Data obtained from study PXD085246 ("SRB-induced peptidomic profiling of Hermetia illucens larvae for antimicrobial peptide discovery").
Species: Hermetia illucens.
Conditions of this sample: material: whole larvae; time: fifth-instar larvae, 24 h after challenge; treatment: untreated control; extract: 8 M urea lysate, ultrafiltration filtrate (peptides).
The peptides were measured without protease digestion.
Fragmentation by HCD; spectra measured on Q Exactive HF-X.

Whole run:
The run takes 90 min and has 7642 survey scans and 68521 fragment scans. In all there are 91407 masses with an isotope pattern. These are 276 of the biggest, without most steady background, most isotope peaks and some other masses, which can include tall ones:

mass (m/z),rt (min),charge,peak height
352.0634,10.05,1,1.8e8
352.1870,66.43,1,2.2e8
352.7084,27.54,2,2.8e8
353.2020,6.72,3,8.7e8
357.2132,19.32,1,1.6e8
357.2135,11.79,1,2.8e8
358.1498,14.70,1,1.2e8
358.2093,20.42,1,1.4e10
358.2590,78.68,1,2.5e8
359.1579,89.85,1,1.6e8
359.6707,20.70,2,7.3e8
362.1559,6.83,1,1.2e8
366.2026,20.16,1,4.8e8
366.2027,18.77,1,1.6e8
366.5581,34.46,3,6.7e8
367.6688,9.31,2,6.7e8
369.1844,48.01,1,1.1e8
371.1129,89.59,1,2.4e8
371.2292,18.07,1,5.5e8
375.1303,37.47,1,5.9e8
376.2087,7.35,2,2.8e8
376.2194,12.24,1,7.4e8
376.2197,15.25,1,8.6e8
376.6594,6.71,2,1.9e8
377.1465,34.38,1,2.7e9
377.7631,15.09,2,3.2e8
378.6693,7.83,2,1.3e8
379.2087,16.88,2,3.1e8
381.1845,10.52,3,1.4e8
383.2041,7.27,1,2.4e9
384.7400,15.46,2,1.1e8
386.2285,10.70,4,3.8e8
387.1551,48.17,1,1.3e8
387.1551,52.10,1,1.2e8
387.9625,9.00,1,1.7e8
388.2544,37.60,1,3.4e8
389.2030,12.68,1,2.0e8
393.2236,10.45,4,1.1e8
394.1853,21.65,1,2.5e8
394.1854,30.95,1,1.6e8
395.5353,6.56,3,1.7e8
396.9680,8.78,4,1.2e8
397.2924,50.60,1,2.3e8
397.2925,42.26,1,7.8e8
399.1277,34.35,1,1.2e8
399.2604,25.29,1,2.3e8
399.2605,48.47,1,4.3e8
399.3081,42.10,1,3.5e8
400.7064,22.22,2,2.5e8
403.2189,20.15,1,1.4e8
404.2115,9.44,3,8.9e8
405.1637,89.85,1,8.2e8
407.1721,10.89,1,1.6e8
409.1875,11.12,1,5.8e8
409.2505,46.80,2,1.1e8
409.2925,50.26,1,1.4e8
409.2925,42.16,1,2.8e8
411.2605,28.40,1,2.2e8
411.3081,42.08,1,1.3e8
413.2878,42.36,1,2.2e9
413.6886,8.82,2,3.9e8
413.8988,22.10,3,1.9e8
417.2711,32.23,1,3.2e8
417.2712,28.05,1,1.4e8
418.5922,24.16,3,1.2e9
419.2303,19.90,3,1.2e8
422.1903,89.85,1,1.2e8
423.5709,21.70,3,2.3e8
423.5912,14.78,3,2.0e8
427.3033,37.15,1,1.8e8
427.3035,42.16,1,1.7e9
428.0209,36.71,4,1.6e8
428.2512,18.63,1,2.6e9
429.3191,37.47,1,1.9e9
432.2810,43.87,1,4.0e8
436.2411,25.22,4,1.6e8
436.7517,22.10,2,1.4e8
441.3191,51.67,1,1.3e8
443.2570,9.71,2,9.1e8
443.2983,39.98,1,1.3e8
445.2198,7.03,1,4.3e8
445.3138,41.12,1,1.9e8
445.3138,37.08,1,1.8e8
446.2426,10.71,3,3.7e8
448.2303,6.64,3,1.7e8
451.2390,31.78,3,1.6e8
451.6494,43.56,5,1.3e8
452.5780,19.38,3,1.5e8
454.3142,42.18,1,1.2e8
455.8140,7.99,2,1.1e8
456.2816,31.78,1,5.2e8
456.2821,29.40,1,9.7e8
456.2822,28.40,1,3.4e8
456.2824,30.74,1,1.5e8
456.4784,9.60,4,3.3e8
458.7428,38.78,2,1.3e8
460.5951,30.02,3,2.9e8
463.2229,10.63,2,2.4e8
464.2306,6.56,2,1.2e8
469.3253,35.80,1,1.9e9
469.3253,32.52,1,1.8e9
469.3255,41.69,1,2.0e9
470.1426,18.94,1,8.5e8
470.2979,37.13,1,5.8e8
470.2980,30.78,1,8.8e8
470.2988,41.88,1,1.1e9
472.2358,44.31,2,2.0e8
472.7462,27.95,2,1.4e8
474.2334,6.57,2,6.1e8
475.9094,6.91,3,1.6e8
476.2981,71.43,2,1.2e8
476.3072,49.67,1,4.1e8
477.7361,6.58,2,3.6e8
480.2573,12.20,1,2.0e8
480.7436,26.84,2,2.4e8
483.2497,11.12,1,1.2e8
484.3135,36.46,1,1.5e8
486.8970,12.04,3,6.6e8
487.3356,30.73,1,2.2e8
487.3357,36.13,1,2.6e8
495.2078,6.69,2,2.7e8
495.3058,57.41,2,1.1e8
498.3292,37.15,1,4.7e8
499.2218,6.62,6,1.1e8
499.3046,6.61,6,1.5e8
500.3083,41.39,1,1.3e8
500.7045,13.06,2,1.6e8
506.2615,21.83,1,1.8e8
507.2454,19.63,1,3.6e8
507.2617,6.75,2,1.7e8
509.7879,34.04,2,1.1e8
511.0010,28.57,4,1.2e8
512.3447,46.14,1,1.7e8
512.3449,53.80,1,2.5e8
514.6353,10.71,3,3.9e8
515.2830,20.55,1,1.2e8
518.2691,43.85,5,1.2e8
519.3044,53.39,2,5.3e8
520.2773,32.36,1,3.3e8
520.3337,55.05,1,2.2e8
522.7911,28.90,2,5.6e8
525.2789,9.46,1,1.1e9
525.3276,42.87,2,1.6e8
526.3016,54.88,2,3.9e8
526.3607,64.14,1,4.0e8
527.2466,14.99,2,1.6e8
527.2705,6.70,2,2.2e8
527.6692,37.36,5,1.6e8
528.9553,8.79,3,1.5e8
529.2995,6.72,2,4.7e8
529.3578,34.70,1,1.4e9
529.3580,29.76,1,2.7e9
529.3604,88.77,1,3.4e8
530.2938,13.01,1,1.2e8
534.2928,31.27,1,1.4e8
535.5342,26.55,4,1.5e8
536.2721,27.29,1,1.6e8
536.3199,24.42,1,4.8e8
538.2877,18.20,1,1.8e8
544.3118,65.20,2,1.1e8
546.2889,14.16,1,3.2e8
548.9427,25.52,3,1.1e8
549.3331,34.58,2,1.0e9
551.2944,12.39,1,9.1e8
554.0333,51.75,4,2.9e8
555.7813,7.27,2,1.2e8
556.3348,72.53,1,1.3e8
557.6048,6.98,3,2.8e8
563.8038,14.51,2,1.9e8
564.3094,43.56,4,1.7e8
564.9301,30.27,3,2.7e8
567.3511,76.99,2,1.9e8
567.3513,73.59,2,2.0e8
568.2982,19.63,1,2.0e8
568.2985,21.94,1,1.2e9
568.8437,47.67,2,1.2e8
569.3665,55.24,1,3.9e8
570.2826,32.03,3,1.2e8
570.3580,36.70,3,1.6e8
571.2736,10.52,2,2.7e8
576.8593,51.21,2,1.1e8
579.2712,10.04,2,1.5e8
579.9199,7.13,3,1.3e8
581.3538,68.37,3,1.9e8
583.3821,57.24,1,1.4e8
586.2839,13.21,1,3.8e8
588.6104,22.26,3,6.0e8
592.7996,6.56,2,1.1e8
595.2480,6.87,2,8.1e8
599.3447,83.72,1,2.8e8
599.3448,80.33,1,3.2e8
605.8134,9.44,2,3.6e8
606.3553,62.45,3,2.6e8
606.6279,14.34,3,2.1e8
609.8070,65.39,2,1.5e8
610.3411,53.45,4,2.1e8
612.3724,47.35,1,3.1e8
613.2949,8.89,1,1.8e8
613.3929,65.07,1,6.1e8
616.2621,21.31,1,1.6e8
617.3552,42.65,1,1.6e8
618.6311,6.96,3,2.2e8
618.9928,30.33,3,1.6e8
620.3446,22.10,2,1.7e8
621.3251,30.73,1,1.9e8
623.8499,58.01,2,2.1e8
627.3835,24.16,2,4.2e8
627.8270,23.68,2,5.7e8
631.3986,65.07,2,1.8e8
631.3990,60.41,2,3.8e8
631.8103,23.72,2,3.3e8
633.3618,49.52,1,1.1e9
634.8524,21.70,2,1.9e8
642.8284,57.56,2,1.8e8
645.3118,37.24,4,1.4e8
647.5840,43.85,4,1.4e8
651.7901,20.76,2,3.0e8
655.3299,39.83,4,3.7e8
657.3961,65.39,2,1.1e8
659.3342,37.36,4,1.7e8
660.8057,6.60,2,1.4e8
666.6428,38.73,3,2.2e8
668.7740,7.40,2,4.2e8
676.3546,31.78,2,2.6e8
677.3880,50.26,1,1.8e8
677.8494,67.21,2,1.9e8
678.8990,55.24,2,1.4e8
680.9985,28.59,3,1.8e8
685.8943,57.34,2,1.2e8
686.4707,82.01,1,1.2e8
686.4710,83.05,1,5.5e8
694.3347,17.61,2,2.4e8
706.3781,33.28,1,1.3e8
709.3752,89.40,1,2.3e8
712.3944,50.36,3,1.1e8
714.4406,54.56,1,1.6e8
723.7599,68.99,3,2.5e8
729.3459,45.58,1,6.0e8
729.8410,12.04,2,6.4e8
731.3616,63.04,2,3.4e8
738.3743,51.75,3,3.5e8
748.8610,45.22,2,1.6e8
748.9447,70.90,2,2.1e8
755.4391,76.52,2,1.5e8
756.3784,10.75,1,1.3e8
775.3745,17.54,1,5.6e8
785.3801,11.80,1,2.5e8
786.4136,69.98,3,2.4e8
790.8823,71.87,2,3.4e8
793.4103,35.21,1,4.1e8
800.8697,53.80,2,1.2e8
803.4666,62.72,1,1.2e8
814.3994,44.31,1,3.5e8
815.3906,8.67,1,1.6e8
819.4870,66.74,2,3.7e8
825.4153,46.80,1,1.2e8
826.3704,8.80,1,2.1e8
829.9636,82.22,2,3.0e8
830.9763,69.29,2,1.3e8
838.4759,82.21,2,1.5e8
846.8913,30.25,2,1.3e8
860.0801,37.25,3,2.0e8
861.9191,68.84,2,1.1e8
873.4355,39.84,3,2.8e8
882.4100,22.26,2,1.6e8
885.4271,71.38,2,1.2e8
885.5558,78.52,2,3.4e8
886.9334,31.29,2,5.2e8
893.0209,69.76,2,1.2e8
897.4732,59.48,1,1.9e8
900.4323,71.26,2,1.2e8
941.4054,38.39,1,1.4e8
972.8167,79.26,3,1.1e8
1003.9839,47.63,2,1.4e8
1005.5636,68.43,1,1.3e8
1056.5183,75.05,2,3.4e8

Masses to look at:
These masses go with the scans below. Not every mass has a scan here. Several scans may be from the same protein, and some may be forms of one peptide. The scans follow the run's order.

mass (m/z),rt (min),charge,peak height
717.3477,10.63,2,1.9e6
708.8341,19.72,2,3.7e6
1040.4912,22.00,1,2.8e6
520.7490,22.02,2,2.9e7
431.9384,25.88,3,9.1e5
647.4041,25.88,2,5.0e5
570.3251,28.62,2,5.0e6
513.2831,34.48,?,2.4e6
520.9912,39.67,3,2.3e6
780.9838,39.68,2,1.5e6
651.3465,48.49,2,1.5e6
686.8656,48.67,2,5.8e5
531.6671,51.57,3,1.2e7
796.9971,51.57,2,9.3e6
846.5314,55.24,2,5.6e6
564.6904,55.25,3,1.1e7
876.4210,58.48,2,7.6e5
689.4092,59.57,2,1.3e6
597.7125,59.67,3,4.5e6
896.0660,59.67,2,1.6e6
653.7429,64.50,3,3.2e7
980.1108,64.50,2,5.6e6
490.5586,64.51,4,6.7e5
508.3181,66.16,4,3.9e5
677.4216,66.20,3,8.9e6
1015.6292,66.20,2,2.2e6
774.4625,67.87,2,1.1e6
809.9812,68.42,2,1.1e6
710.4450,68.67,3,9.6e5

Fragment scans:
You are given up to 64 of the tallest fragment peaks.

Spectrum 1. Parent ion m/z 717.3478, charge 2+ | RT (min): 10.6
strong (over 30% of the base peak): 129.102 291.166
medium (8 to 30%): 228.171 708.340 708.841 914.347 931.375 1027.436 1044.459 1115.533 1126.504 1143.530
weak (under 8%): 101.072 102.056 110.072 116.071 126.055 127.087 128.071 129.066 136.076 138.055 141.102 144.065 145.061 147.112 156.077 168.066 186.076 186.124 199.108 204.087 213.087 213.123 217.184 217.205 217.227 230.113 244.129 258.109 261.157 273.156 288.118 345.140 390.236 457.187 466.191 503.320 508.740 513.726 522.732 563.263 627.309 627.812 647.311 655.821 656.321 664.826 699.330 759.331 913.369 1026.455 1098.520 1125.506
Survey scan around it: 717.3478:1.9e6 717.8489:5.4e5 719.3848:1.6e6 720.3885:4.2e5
Best candidate: QEETRDGDIVKGS
Reliability: very strong
Source protein: Larval cuticle protein A2B (HERILL_LOCUS6310, A0A7R8YT67)
Ions assigned: 101.072: a(1), 102.056: imm. E, 145.061: y(2)-H2O, 186.124: int. KG, 228.171: int. VK, 230.113: a(2), 258.109: b(2), 273.156: y(3)-H2O, 291.166: y(3), 390.236: y(4), 457.187: b(8)-H2O++, 466.191: b(8)++, 503.320: y(5), 513.726: b(9)-H2O++, 522.732: b(9)++, 563.263: b(10)-H2O++, 627.309: b(11)-H2O++, 627.812: b(11)-H2O++ isotope, 655.821: b(12)-H2O++, 656.321: b(12)-H2O++ isotope, 664.826: b(12)++, 708.340: prec-H2O++, 708.841: prec-NH3++, 759.331: b(6), 913.369: b(8)-H2O, 914.347: b(8)-NH3, 931.375: b(8), 1026.455: b(9)-H2O, 1027.436: b(9)-NH3, 1044.459: b(9), 1115.533: a(10), 1126.504: b(10)-NH3, 1143.530: b(10)

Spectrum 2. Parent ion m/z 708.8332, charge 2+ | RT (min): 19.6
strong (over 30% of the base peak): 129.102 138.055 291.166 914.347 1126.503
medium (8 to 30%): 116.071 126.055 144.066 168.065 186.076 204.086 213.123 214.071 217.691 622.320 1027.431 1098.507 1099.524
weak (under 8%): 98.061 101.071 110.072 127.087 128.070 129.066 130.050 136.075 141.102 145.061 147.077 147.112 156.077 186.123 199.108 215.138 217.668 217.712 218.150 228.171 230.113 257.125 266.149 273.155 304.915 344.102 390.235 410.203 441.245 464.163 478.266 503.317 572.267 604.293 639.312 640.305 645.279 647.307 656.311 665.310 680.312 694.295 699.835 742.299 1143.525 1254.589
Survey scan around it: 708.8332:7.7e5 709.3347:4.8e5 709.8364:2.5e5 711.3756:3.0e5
Compared with scan 1, this peptide measures about 17.03 Da lighter. Recurring here: scan 1's y(3), y(4) and y(5). Moved by the same mass, divided by the ion's charge: that scan's b(6) to 742.299, b(8) to 914.347, b(9) to 1027.431, b(10) to 1126.503, b(12)++ to 656.311.
Best candidate: (pyro)-QEETRDGDIVKGS
Reliability: very strong
Source protein: Larval cuticle protein A2B (HERILL_LOCUS6310, A0A7R8YT67)
Ions assigned: 101.071: imm. Q, 145.061: y(2)-H2O, 273.155: y(3)-H2O, 291.166: y(3), 390.235: y(4), 503.317: y(5), 647.307: b(12)-H2O++, 656.311: b(12)++, 742.299: b(6), 914.347: b(8), 1027.431: b(9), 1098.507: a(10), 1126.503: b(10), 1254.589: b(11)

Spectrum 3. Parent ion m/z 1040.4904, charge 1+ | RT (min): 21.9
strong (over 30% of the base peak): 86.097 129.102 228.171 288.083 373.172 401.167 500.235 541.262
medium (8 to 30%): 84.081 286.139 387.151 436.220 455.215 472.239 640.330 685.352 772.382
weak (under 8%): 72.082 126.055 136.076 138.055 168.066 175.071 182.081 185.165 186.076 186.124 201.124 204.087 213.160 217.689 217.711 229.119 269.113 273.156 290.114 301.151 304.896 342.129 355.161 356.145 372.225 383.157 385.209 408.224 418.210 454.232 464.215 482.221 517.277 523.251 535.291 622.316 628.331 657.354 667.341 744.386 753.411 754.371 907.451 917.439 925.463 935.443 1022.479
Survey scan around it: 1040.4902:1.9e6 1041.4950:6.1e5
Best candidate: DGDIVKGSYS
Reliability: very strong
Source protein: Larval cuticle protein A2B (HERILL_LOCUS6310, A0A7R8YT67)
Ions assigned: 72.082: imm. V, 84.081: imm. K-NH3, 86.097: imm. L/I, 136.076: imm. Y, 185.165: int. IV-CO, 186.124: int. KG, 201.124: int. DI-CO, 213.160: int. IV, 228.171: int. VK, 229.119: int. DI, 269.113: y(2), 273.156: int. KGS, 286.139: int. GDI, 288.083: b(3), 356.145: y(3), 372.225: int. VKGS, 373.172: a(4), 385.209: int. GDIV, 401.167: b(4), 436.220: int. KGSY, 472.239: a(5), 482.221: b(5)-H2O, 500.235: b(5), 523.251: y(5)-H2O, 541.262: y(5), 622.316: y(6)-H2O, 628.331: b(6), 640.330: y(6), 657.354: a(7), 667.341: b(7)-H2O, 685.352: b(7), 744.386: a(8), 753.411: y(7), 754.371: b(8)-H2O, 772.382: b(8), 907.451: y(9)-H2O, 917.439: b(9)-H2O, 925.463: y(9), 935.443: b(9), 1022.479: prec-H2O

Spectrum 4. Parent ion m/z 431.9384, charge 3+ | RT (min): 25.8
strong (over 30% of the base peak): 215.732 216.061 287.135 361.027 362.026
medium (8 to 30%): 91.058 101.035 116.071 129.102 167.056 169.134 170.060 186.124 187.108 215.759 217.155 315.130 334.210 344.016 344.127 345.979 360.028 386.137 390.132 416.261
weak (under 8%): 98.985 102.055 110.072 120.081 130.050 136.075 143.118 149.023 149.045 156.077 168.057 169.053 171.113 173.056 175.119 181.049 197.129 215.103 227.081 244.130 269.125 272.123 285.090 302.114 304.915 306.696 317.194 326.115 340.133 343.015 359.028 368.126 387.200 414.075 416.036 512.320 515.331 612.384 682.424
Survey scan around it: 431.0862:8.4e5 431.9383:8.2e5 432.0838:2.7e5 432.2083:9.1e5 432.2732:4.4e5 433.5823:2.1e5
Best candidate: VAAKAVAAPVVAAR
Reliability: strong
Source protein: Larval cuticle protein A2B (HERILL_LOCUS6310, A0A7R8YT67)
Ions assigned: 143.118: a(2), 171.113: b(2), 175.119: y(1), 306.696: y(6)++, 317.194: y(3), 416.261: y(4), 515.331: y(5), 612.384: y(6), 682.424: b(8)

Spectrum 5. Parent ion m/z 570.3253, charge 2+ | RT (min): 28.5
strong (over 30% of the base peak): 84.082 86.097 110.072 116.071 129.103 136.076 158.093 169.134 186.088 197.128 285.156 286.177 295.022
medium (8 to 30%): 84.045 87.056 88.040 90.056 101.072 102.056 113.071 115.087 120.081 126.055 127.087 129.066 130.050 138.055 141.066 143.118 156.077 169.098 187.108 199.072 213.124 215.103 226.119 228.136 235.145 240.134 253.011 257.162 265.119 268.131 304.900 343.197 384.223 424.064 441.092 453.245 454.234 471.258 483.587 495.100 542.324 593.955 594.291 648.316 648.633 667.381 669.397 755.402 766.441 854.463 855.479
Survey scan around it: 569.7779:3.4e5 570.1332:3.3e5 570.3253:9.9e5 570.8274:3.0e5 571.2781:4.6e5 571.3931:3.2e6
Best candidate: NAVVQKDVPVA
Reliability: very strong
Source protein: Larval cuticle protein A2B (HERILL_LOCUS6310, A0A7R8YT67)
Ions assigned: 84.045: imm. Q-NH3, 84.082: imm. K-NH3, 87.056: a(1), 88.040: imm. D, 90.056: y(1), 101.072: imm. Q, 158.093: a(2), 186.088: b(2), 257.162: a(3), 268.131: b(3)-NH3, 285.156: b(3), 286.177: y(3), 343.197: int. KDV, 384.223: b(4), 471.258: int. VQKD, 755.402: b(7), 854.463: b(8), 855.479: y(8)

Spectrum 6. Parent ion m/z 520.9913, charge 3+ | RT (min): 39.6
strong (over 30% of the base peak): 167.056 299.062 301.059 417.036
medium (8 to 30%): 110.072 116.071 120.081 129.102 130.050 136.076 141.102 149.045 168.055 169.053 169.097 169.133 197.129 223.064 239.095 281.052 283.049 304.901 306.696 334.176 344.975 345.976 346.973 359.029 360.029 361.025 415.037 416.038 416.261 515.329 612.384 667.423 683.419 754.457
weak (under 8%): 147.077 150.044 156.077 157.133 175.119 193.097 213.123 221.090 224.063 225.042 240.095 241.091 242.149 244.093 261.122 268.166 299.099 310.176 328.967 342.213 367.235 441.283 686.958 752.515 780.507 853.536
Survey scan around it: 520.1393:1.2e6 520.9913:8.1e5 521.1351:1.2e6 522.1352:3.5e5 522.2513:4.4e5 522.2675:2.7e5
Compared with scan 4, this peptide measures about 267.16 Da heavier. The peaks in common include that scan's y(1), y(4), y(5), y(6) and y(6)++.
Best candidate: APVVAAKAVAAPVVAAR
Reliability: very strong
Source protein: Larval cuticle protein A2B (HERILL_LOCUS6310, A0A7R8YT67)
Ions assigned: 141.102: a(2), 169.097: b(2), 175.119: y(1), 268.166: b(3), 306.696: y(6)++, 342.213: y(7)++, 367.235: b(4), 416.261: y(4), 515.329: y(5), 612.384: y(6), 683.419: y(7), 754.457: y(8)

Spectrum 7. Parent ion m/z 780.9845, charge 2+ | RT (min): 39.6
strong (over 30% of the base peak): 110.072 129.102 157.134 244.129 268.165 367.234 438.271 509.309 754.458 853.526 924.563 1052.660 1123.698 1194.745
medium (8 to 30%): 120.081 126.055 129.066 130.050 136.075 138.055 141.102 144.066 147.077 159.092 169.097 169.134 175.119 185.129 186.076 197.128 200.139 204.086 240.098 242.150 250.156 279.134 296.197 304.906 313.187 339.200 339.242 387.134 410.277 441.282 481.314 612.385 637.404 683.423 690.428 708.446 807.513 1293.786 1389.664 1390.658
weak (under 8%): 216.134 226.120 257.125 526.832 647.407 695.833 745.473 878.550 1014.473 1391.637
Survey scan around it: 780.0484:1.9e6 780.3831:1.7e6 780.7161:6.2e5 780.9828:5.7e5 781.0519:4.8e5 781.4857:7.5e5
The same neutral mass as scan 6, at another charge and at about the same time. Recurring here: scan 6's b(2), b(3), b(4), y(1), y(6), y(7) and y(8).
Best candidate: APVVAAKAVAAPVVAAR
Reliability: very strong
Source protein: Larval cuticle protein A2B (HERILL_LOCUS6310, A0A7R8YT67)
Ions assigned: 141.102: a(2), 169.097: b(2), 169.134: int. PV-CO, 175.119: y(1), 197.128: int. PV, 200.139: int. AK, 242.150: int. VAA, 250.156: b(3)-H2O, 268.165: b(3), 296.197: int. PVV, 313.187: int. AVAA, 339.242: a(4), 367.234: b(4), 410.277: a(5), 438.271: b(5), 481.314: a(6), 509.309: b(6), 526.832: y(11)++, 612.385: y(6), 637.404: b(7), 647.407: y(14)++, 683.423: y(7), 690.428: b(8)-H2O, 708.446: b(8), 745.473: y(16)++, 754.458: y(8), 807.513: b(9), 853.526: y(9), 878.550: b(10), 924.563: y(10), 1052.660: y(11), 1123.698: y(12), 1194.745: y(13), 1293.786: y(14)

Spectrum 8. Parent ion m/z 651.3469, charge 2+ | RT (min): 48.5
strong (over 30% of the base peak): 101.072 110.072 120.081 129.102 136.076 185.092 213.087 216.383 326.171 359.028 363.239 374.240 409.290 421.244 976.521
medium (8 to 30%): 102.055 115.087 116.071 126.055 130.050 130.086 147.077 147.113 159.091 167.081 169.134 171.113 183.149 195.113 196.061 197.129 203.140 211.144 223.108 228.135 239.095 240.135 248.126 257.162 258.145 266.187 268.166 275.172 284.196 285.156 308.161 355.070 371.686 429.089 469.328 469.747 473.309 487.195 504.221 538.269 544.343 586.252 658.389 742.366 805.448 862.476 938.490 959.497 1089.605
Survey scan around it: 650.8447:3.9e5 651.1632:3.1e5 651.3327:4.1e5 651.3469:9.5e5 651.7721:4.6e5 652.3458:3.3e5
Best candidate: DPINGFNAVVQK
Reliability: very strong
Source protein: Larval cuticle protein A2B (HERILL_LOCUS6310, A0A7R8YT67)
Ions assigned: 101.072: imm. Q, 120.081: imm. F, 129.102: y(1)-H2O, 130.086: y(1)-NH3, 147.113: y(1), 185.092: a(2), 213.087: b(2), 257.162: y(2)-H2O, 258.145: y(2)-NH3, 275.172: y(2), 285.156: int. ING, 308.161: b(3)-H2O, 326.171: b(3), 374.240: y(3), 473.309: y(4), 544.343: y(5), 658.389: y(6), 862.476: y(8), 959.497: y(9)-NH3, 976.521: y(9), 1089.605: y(10)

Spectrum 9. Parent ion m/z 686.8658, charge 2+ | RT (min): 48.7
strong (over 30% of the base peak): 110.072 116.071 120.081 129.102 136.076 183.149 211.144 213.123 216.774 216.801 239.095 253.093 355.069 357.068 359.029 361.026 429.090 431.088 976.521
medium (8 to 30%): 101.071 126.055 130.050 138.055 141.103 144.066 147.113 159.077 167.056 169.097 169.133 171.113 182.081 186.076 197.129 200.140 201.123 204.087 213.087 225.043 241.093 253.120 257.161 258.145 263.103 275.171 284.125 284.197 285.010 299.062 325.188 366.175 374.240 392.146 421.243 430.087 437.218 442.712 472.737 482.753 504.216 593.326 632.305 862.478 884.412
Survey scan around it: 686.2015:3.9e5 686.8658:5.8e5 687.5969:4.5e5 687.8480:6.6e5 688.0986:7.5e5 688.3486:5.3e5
Against scan 8, the neutral mass is about 71.04 Da heavier. The peaks in common include that scan's y(1), y(2), y(3), y(8) and y(9). Shifted by that mass: scan 8's b(2) to 284.125 (b(3) here).
Best candidate: ADPINGFNAVVQK
Reliability: strong
Source protein: Larval cuticle protein A2B (HERILL_LOCUS6310, A0A7R8YT67)
Ions assigned: 101.071: imm. Q, 120.081: imm. F, 129.102: y(1)-H2O, 147.113: y(1), 159.077: a(2), 257.161: y(2)-H2O, 258.145: y(2)-NH3, 275.171: y(2), 284.125: b(3), 374.240: y(3), 862.478: y(8), 976.521: y(9)

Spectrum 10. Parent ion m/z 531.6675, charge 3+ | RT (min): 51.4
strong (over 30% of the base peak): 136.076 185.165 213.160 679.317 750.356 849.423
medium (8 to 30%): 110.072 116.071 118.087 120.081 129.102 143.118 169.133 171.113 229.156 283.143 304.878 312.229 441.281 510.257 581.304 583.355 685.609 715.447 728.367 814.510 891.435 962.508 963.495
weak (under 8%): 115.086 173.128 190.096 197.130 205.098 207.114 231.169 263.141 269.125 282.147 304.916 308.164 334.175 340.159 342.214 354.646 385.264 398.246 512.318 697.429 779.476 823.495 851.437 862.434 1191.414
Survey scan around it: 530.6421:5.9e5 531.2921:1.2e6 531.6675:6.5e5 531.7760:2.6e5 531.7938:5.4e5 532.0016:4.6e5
Best candidate: AAKAVAAPVVAARSVLV
Reliability: strong
Source protein: Larval cuticle protein A2B (HERILL_LOCUS6310, A0A7R8YT67)
Ions assigned: 115.086: a(2), 118.087: y(1), 213.160: y(2)-H2O, 231.169: y(2), 312.229: y(3)-H2O, 342.214: b(4), 441.281: b(5), 512.318: b(6), 583.355: b(7), 697.429: y(7)-H2O, 715.447: y(7), 779.476: b(9), 814.510: y(8)

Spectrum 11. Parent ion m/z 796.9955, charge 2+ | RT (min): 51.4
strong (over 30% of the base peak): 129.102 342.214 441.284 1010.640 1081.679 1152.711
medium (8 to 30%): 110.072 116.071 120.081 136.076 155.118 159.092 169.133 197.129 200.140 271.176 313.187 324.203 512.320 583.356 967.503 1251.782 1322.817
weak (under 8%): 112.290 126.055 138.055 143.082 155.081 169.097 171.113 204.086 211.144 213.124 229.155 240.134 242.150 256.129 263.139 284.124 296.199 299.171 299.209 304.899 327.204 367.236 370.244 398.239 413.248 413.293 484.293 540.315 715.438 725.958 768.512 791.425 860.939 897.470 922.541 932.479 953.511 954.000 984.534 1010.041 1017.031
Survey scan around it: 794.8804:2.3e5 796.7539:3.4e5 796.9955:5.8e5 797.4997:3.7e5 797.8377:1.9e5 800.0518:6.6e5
The same neutral mass as scan 10, at another charge and at about the same time. Recurring here: scan 10's b(4), b(5), b(6), b(7) and y(7).
Best candidate: AAKAVAAPVVAARSVLV
Reliability: strong
Source protein: Larval cuticle protein A2B (HERILL_LOCUS6310, A0A7R8YT67)
Ions assigned: 143.082: b(2), 169.097: int. AP, 169.133: int. PV-CO, 171.113: int. AV, 197.129: int. PV, 200.140: int. AK, 240.134: int. AAP, 242.150: int. AVA, 271.176: b(3), 296.199: int. PVV, 299.209: int. KAV, 313.187: int. AVAA, 324.203: b(4)-H2O, 342.214: b(4), 367.236: int. APVV, 370.244: int. AKAV, 441.284: b(5), 512.320: b(6), 583.356: b(7), 715.438: y(7), 725.958: y(15)++, 1010.640: y(10), 1081.679: y(11), 1152.711: y(12), 1251.782: y(13), 1322.817: y(14)

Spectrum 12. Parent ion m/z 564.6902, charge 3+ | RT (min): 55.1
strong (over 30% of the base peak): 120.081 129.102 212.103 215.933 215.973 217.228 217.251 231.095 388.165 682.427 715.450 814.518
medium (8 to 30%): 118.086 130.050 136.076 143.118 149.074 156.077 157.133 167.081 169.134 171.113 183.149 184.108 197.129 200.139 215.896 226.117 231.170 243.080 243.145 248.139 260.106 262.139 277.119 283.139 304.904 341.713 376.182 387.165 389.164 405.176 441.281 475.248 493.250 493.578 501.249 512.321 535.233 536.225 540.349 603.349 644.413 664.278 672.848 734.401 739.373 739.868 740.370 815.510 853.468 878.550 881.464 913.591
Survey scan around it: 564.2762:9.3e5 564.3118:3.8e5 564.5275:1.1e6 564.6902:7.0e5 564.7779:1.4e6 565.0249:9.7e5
Against scan 10, this peptide measures about 99.07 Da heavier. Shared peaks include that scan's y(1), y(2), y(7) and y(8). Moved by the same mass: that scan's b(4) to 441.281 (b(5) here), b(5) to 540.349 (b(6) here), b(7) to 682.427 (b(8) here), b(9) to 878.550 (b(10) here).
Best candidate: VAAKAVAAPVVAARSVLV
Reliability: very strong
Source protein: Larval cuticle protein A2B (HERILL_LOCUS6310, A0A7R8YT67)
Ions assigned: 118.086: y(1), 143.118: a(2), 171.113: b(2), 231.170: y(2), 341.713: b(8)++, 441.281: b(5), 540.349: b(6), 644.413: y(6), 682.427: b(8), 715.450: y(7), 814.518: y(8), 878.550: b(10), 913.591: y(9)

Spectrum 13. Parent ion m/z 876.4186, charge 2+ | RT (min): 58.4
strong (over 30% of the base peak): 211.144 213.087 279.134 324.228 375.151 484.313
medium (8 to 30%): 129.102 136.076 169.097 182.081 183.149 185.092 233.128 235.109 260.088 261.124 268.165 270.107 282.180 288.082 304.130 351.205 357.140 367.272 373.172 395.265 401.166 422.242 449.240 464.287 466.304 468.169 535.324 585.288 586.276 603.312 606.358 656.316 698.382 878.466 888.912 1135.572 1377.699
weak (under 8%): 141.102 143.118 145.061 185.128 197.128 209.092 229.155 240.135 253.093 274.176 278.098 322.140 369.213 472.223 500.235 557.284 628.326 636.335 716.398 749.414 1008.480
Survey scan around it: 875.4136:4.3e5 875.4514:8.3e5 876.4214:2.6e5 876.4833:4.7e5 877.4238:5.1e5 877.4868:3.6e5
Relative to scan 3, this peptide measures about 711.34 Da heavier. The peaks in common include scan 3's b(3), b(4), b(5) and b(6).
Best candidate: DGDIVKGSYSLIEPDGS
Reliability: strong
Source protein: Larval cuticle protein A2B (HERILL_LOCUS6310, A0A7R8YT67)
Ions assigned: 136.076: imm. Y, 145.061: a(2), 260.088: a(3), 270.107: int. PDG, 278.098: y(3), 288.082: b(3), 357.140: y(4)-H2O, 373.172: a(4), 375.151: y(4), 401.166: b(4), 500.235: b(5), 628.326: b(6), 1135.572: b(11), 1377.699: b(13)

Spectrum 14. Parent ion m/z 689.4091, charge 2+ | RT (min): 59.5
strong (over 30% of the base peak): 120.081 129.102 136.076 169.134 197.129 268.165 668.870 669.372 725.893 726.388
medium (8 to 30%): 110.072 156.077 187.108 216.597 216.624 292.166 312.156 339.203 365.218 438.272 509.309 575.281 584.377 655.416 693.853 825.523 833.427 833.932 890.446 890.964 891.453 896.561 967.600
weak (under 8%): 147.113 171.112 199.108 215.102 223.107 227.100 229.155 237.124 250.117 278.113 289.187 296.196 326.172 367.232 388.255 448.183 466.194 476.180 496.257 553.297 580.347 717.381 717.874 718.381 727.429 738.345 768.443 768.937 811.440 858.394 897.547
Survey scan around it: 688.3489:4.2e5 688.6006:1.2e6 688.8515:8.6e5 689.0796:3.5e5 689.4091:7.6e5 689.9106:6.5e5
Best candidate: DVPVAAVAAPVVAAK
Reliability: strong
Source protein: Larval cuticle protein A2B (HERILL_LOCUS6310, A0A7R8YT67)
Ions assigned: 129.102: y(1)-H2O, 147.113: y(1), 187.108: a(2), 215.102: b(2), 289.187: y(3), 312.156: b(3), 388.255: y(4), 553.297: b(6), 584.377: y(6), 655.416: y(7), 825.523: y(9), 896.561: y(10), 967.600: y(11)

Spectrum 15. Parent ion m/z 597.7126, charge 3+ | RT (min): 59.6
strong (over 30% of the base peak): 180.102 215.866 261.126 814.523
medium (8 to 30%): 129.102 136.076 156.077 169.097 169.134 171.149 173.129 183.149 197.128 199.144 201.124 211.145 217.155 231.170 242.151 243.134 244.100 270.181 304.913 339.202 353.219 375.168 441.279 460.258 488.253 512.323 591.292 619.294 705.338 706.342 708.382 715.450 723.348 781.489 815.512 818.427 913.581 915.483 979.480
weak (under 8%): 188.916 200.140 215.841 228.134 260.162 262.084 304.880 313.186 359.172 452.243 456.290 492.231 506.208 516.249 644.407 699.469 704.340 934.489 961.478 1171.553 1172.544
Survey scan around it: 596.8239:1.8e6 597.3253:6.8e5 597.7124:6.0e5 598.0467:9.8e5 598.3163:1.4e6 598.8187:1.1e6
Relative to scan 12, this peptide measures about 99.07 Da heavier. Recurring here: scan 12's y(2), y(6), y(7), y(8) and y(9). Moved by the same mass: that scan's b(2) to 270.181 (b(3) here), b(8) to 781.489 (b(9) here).
Best candidate: VVAAKAVAAPVVAARSVLV
Reliability: strong
Source protein: Larval cuticle protein A2B (HERILL_LOCUS6310, A0A7R8YT67)
Ions assigned: 171.149: a(2), 199.144: b(2), 231.170: y(2), 270.181: b(3), 644.407: y(6), 715.450: y(7), 781.489: b(9), 814.523: y(8), 913.581: y(9)

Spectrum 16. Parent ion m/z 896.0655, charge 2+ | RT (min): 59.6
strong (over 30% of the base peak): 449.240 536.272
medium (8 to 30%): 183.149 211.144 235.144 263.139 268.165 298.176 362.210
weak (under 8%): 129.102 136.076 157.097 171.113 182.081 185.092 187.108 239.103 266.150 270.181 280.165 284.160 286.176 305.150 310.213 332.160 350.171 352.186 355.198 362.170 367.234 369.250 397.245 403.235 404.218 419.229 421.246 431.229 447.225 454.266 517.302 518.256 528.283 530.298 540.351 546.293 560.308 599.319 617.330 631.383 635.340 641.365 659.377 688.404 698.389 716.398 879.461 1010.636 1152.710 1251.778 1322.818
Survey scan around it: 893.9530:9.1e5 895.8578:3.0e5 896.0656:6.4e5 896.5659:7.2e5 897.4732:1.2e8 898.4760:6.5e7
Relative to scan 11, this peptide measures about 198.14 Da heavier. Recurring here: scan 11's y(10), y(12), y(13) and y(14). Moved by the same mass: scan 11's b(4) to 540.351 (b(6) here).
Best candidate: VVAAKAVAAPVVAARSVLV
Reliability: strong
Source protein: Larval cuticle protein A2B (HERILL_LOCUS6310, A0A7R8YT67)
Ions assigned: 270.181: b(3), 540.351: b(6), 1010.636: y(10), 1152.710: y(12), 1251.778: y(13), 1322.818: y(14)

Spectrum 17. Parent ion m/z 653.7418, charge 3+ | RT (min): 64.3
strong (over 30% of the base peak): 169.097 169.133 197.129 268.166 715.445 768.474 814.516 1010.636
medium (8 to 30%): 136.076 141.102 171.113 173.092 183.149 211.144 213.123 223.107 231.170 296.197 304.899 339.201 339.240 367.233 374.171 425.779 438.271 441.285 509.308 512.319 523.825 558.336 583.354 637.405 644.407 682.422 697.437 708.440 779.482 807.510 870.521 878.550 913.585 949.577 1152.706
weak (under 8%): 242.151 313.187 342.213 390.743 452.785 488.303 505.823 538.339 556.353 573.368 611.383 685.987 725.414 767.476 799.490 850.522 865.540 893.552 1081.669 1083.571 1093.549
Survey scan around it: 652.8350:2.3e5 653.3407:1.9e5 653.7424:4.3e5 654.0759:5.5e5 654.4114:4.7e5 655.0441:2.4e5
Compared with scan 16, this peptide measures about 168.09 Da heavier. Shared peaks include scan 16's y(10) and y(12). Shifted by that mass: that scan's b(3) to 438.271 (b(5) here), b(6) to 708.440 (b(8) here).
Best candidate: APVVAAKAVAAPVVAARSVLV
Reliability: very strong
Source protein: Larval cuticle protein A2B (HERILL_LOCUS6310, A0A7R8YT67)
Ions assigned: 141.102: a(2), 169.097: b(2), 169.133: int. PV-CO, 171.113: int. VA, 197.129: int. PV, 231.170: y(2), 242.151: int. VAA, 268.166: b(3), 296.197: int. PVV, 313.187: int. AVAA, 339.201: int. VAAP, 339.240: a(4), 342.213: int. AAKA, 367.233: b(4), 438.271: b(5), 505.823: y(10)++, 509.308: b(6), 523.825: b(12)++, 556.353: y(5)-NH3, 573.368: y(5), 637.405: b(7), 644.407: y(6), 697.437: y(7)-H2O, 708.440: b(8), 715.445: y(7), 807.510: b(9), 814.516: y(8), 878.550: b(10), 913.585: y(9), 949.577: b(11), 1010.636: y(10), 1081.669: y(11), 1152.706: y(12)

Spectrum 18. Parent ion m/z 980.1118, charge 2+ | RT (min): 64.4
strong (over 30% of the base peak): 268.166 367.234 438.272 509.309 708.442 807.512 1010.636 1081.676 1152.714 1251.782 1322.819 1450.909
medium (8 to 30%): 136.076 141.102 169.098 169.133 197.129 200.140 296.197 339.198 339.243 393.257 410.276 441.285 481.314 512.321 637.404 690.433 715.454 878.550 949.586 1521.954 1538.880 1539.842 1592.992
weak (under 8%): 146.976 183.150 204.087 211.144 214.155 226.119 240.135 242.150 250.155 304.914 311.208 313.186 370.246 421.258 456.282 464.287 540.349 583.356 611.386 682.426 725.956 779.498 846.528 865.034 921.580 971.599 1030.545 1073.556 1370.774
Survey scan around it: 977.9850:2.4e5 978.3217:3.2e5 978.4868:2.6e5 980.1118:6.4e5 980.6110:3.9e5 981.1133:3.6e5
The same neutral mass as scan 17, in a different charge state and at about the same time. The peaks in common include that scan's b(8), b(9), b(10), b(11), y(7), y(10), y(11) and y(12).
Best candidate: APVVAAKAVAAPVVAARSVLV
Reliability: very strong
Source protein: Larval cuticle protein A2B (HERILL_LOCUS6310, A0A7R8YT67)
Ions assigned: 141.102: a(2), 169.098: b(2), 169.133: int. PV-CO, 197.129: int. PV, 200.140: int. AK, 240.135: int. AAP, 242.150: int. VAA, 250.155: b(3)-H2O, 268.166: b(3), 296.197: int. PVV, 313.186: int. AVAA, 339.243: a(4), 367.234: b(4), 370.246: int. VAAK, 410.276: a(5), 438.272: b(5), 481.314: a(6), 509.309: b(6), 637.404: b(7), 690.433: b(8)-H2O, 708.442: b(8), 715.454: y(7), 725.956: y(15)++, 807.512: b(9), 846.528: y(18)++, 865.034: b(19)++, 878.550: b(10), 921.580: b(20)++, 949.586: b(11), 971.599: prec-NH3++, 1010.636: y(10), 1081.676: y(11), 1152.714: y(12), 1251.782: y(13), 1322.819: y(14), 1450.909: y(15), 1521.954: y(16), 1592.992: y(17)

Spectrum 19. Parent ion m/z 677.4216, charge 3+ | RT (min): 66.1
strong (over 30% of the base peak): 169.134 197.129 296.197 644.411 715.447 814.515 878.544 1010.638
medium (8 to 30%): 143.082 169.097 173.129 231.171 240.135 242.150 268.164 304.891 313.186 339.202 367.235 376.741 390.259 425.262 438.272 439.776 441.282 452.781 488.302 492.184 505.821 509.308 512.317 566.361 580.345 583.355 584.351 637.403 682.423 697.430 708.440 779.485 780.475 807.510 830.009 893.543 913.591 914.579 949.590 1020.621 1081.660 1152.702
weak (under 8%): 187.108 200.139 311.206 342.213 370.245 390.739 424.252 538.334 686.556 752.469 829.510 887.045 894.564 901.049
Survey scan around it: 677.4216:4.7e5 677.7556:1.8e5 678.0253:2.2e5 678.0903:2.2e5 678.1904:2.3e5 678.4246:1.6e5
Compared with scan 18, this peptide measures about 71.03 Da heavier. The peaks in common include that scan's y(7), y(10), y(11) and y(12). Shifted by that mass: scan 18's b(2) to 240.135 (b(3) here), b(3) to 339.202 (b(4) here), b(4) to 438.272 (b(5) here), b(5) to 509.308 (b(6) here), b(6) to 580.345 (b(7) here).
Best candidate: AAPVVAAKAVAAPVVAARSVLV
Reliability: very strong
Source protein: Larval cuticle protein A2B (HERILL_LOCUS6310, A0A7R8YT67)
Ions assigned: 143.082: b(2), 169.097: int. AP, 169.134: int. PV-CO, 187.108: int. SV, 197.129: int. PV, 200.139: int. AK, 231.171: y(2), 240.135: b(3), 242.150: int. VAA, 268.164: int. APV, 296.197: int. PVV, 311.206: a(4), 313.186: int. AVAA, 339.202: b(4), 342.213: int. AAKA, 367.235: int. APVV, 370.245: int. VAAK, 438.272: b(5), 439.776: b(10)++, 505.821: y(10)++, 509.308: b(6), 580.345: b(7), 644.411: y(6), 697.430: y(7)-H2O, 708.440: b(8), 715.447: y(7), 752.469: y(16)-H2O++, 779.485: b(9), 814.515: y(8), 878.544: b(10), 913.591: y(9), 949.590: b(11), 1010.638: y(10), 1020.621: b(12), 1081.660: y(11), 1152.702: y(12)

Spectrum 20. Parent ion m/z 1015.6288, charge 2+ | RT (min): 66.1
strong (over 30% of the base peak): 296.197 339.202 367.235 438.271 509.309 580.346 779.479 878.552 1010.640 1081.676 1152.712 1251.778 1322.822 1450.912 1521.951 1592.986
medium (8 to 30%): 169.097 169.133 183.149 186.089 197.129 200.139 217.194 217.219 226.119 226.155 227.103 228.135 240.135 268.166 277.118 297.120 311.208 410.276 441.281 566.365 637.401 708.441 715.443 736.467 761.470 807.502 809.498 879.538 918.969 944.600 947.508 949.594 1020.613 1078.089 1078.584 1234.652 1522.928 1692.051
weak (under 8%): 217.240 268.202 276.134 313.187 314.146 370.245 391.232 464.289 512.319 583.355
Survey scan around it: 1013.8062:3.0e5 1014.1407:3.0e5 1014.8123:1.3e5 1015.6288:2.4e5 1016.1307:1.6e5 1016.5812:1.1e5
Same neutral mass as scan 19, in a different charge state and at about the same time. Recurring here: scan 19's b(9), b(10), b(11), b(12), y(7), y(10), y(11) and y(12).
Best candidate: AAPVVAAKAVAAPVVAARSVLV
Reliability: very strong
Source protein: Larval cuticle protein A2B (HERILL_LOCUS6310, A0A7R8YT67)
Ions assigned: 169.097: int. AP, 169.133: int. PV-CO, 197.129: int. PV, 200.139: int. AK, 240.135: b(3), 268.166: int. APV, 296.197: int. PVV, 311.208: a(4), 313.187: int. AVAA, 339.202: b(4), 367.235: int. APVV, 370.245: int. VAAK, 410.276: a(5), 438.271: b(5), 509.309: b(6), 566.365: int. PVVAAK, 580.346: b(7), 708.441: b(8), 715.443: y(7), 761.470: y(16)++, 779.479: b(9), 807.502: b(18)++, 878.552: b(10), 944.600: y(20)++, 949.594: b(11), 1010.640: y(10), 1020.613: b(12), 1081.676: y(11), 1152.712: y(12), 1251.778: y(13), 1322.822: y(14), 1450.912: y(15), 1521.951: y(16), 1592.986: y(17), 1692.051: y(18)

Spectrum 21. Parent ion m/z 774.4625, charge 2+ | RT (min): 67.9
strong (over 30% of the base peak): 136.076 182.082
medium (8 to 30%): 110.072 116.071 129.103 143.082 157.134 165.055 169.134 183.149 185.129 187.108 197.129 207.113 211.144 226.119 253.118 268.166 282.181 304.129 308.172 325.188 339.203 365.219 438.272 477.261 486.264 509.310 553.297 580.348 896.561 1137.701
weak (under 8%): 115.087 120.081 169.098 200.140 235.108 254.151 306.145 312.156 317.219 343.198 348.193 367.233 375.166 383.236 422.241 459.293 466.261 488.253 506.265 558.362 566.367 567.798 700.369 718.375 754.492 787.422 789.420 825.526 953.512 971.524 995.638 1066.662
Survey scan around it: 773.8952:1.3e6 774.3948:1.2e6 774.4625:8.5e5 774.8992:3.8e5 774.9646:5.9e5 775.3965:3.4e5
Relative to scan 14, the neutral mass is about 170.11 Da heavier. Recurring here: that scan's b(3) and b(6). Moved by the same mass: scan 14's y(1) to 317.219 (y(3) here), y(3) to 459.293 (y(5) here), y(4) to 558.362 (y(6) here), y(6) to 754.492 (y(8) here), y(7) to 825.526 (y(9) here).
Best candidate: DVPVAAVAAPVVAAKAV
Reliability: strong
Source protein: Larval cuticle protein A2B (HERILL_LOCUS6310, A0A7R8YT67)
Ions assigned: 187.108: a(2), 312.156: b(3), 317.219: y(3), 459.293: y(5), 553.297: b(6), 558.362: y(6), 754.492: y(8), 825.526: y(9), 896.561: y(10), 995.638: y(11), 1066.662: y(12), 1137.701: y(13)

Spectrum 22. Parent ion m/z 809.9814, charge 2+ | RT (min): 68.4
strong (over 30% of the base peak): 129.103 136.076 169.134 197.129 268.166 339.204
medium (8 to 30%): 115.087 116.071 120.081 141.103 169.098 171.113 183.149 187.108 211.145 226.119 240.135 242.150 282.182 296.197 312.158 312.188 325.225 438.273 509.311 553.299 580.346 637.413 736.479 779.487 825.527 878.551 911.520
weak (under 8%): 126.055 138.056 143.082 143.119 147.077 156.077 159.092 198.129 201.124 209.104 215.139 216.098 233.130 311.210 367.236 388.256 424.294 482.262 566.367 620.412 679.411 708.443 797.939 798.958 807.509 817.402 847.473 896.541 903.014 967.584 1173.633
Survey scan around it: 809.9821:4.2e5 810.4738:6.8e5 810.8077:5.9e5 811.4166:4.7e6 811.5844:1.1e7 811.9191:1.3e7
Relative to scan 21, the neutral mass is about 71.04 Da heavier. The peaks in common include scan 21's b(3) and b(6). Shifted by that mass: that scan's y(3) to 388.256 (y(4) here), y(8) to 825.527 (y(9) here), y(10) to 967.584 (y(11) here).
Best candidate: DVPVAAVAAPVVAAKAVA
Reliability: moderate
Source protein: Larval cuticle protein A2B (HERILL_LOCUS6310, A0A7R8YT67), if the peptide is right
Ions assigned: 171.113: y(2)-H2O, 187.108: a(2), 242.150: y(3)-H2O, 312.158: b(3), 388.256: y(4), 482.262: b(5), 553.299: b(6), 825.527: y(9), 896.541: y(10), 967.584: y(11)

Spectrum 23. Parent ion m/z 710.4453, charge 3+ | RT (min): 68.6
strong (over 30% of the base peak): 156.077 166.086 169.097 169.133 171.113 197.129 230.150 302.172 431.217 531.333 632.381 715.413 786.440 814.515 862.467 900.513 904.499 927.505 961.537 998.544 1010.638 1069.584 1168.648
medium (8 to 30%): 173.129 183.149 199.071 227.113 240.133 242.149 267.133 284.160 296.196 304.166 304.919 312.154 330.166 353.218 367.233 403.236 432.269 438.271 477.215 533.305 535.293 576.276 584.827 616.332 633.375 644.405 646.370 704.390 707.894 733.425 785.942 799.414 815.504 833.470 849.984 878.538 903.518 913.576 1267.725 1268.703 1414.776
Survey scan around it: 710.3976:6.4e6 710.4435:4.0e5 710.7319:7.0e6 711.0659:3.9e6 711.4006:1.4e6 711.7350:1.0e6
Compared with scan 20, the neutral mass is about 99.07 Da heavier. Shared peaks include scan 20's y(10). Moved by the same mass: scan 20's b(4) to 438.271 (b(5) here), b(9) to 878.538 (b(10) here), y(7) to 814.515 (y(8) here).
Best candidate: VAAPVVAAKAVAAPVVAARSVLV
Reliability: strong
Source protein: Larval cuticle protein A2B (HERILL_LOCUS6310, A0A7R8YT67)
Ions assigned: 171.113: b(2), 242.149: b(3), 438.271: b(5), 644.405: y(6), 814.515: y(8), 878.538: b(10), 913.576: y(9), 1010.638: y(10)

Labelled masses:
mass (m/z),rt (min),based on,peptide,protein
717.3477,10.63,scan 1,QEETRDGDIVKGS,Larval cuticle protein A2B (A0A7R8YT67)
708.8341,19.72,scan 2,(pyro)-QEETRDGDIVKGS,Larval cuticle protein A2B (A0A7R8YT67)
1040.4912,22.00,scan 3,DGDIVKGSYS,Larval cuticle protein A2B (A0A7R8YT67)
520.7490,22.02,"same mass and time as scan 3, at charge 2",DGDIVKGSYS,Larval cuticle protein A2B (A0A7R8YT67)
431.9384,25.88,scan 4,VAAKAVAAPVVAAR,Larval cuticle protein A2B (A0A7R8YT67)
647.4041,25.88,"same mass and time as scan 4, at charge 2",VAAKAVAAPVVAAR,Larval cuticle protein A2B (A0A7R8YT67)
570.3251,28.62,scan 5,NAVVQKDVPVA,Larval cuticle protein A2B (A0A7R8YT67)
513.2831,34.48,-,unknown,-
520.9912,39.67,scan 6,APVVAAKAVAAPVVAAR,Larval cuticle protein A2B (A0A7R8YT67)
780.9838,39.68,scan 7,APVVAAKAVAAPVVAAR,Larval cuticle protein A2B (A0A7R8YT67)
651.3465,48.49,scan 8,DPINGFNAVVQK,Larval cuticle protein A2B (A0A7R8YT67)
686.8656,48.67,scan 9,ADPINGFNAVVQK,Larval cuticle protein A2B (A0A7R8YT67)
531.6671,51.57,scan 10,AAKAVAAPVVAARSVLV,Larval cuticle protein A2B (A0A7R8YT67)
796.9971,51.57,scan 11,AAKAVAAPVVAARSVLV,Larval cuticle protein A2B (A0A7R8YT67)
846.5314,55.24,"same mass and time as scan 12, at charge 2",VAAKAVAAPVVAARSVLV,Larval cuticle protein A2B (A0A7R8YT67)
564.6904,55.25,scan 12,VAAKAVAAPVVAARSVLV,Larval cuticle protein A2B (A0A7R8YT67)
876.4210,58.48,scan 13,DGDIVKGSYSLIEPDGS,Larval cuticle protein A2B (A0A7R8YT67)
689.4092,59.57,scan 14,DVPVAAVAAPVVAAK,Larval cuticle protein A2B (A0A7R8YT67)
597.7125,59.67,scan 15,VVAAKAVAAPVVAARSVLV,Larval cuticle protein A2B (A0A7R8YT67)
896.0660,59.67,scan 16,VVAAKAVAAPVVAARSVLV,Larval cuticle protein A2B (A0A7R8YT67)
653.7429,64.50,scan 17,APVVAAKAVAAPVVAARSVLV,Larval cuticle protein A2B (A0A7R8YT67)
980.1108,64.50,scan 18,APVVAAKAVAAPVVAARSVLV,Larval cuticle protein A2B (A0A7R8YT67)
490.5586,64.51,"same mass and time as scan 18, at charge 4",APVVAAKAVAAPVVAARSVLV,Larval cuticle protein A2B (A0A7R8YT67)
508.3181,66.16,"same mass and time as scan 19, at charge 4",AAPVVAAKAVAAPVVAARSVLV,Larval cuticle protein A2B (A0A7R8YT67)
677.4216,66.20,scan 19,AAPVVAAKAVAAPVVAARSVLV,Larval cuticle protein A2B (A0A7R8YT67)
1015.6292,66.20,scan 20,AAPVVAAKAVAAPVVAARSVLV,Larval cuticle protein A2B (A0A7R8YT67)
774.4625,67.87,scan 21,DVPVAAVAAPVVAAKAV,Larval cuticle protein A2B (A0A7R8YT67)
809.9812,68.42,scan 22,DVPVAAVAAPVVAAKAVA (uncertain),"Larval cuticle protein A2B (A0A7R8YT67), if the peptide is right"
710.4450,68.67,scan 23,VAAPVVAAKAVAAPVVAARSVLV,Larval cuticle protein A2B (A0A7R8YT67)

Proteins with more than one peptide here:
- Scans 1, 2, 3, 4, 5, 6, 7, 8, 9, 10, 11, 12, 13, 14, 15, 16, 17, 18, 19, 20, 21 and 23: 16 peptides of Larval cuticle protein A2B (HERILL_LOCUS6310, A0A7R8YT67). These scans cover residues 155-176 and 184-225 of its 225 residues. Scan 22 may belong here too.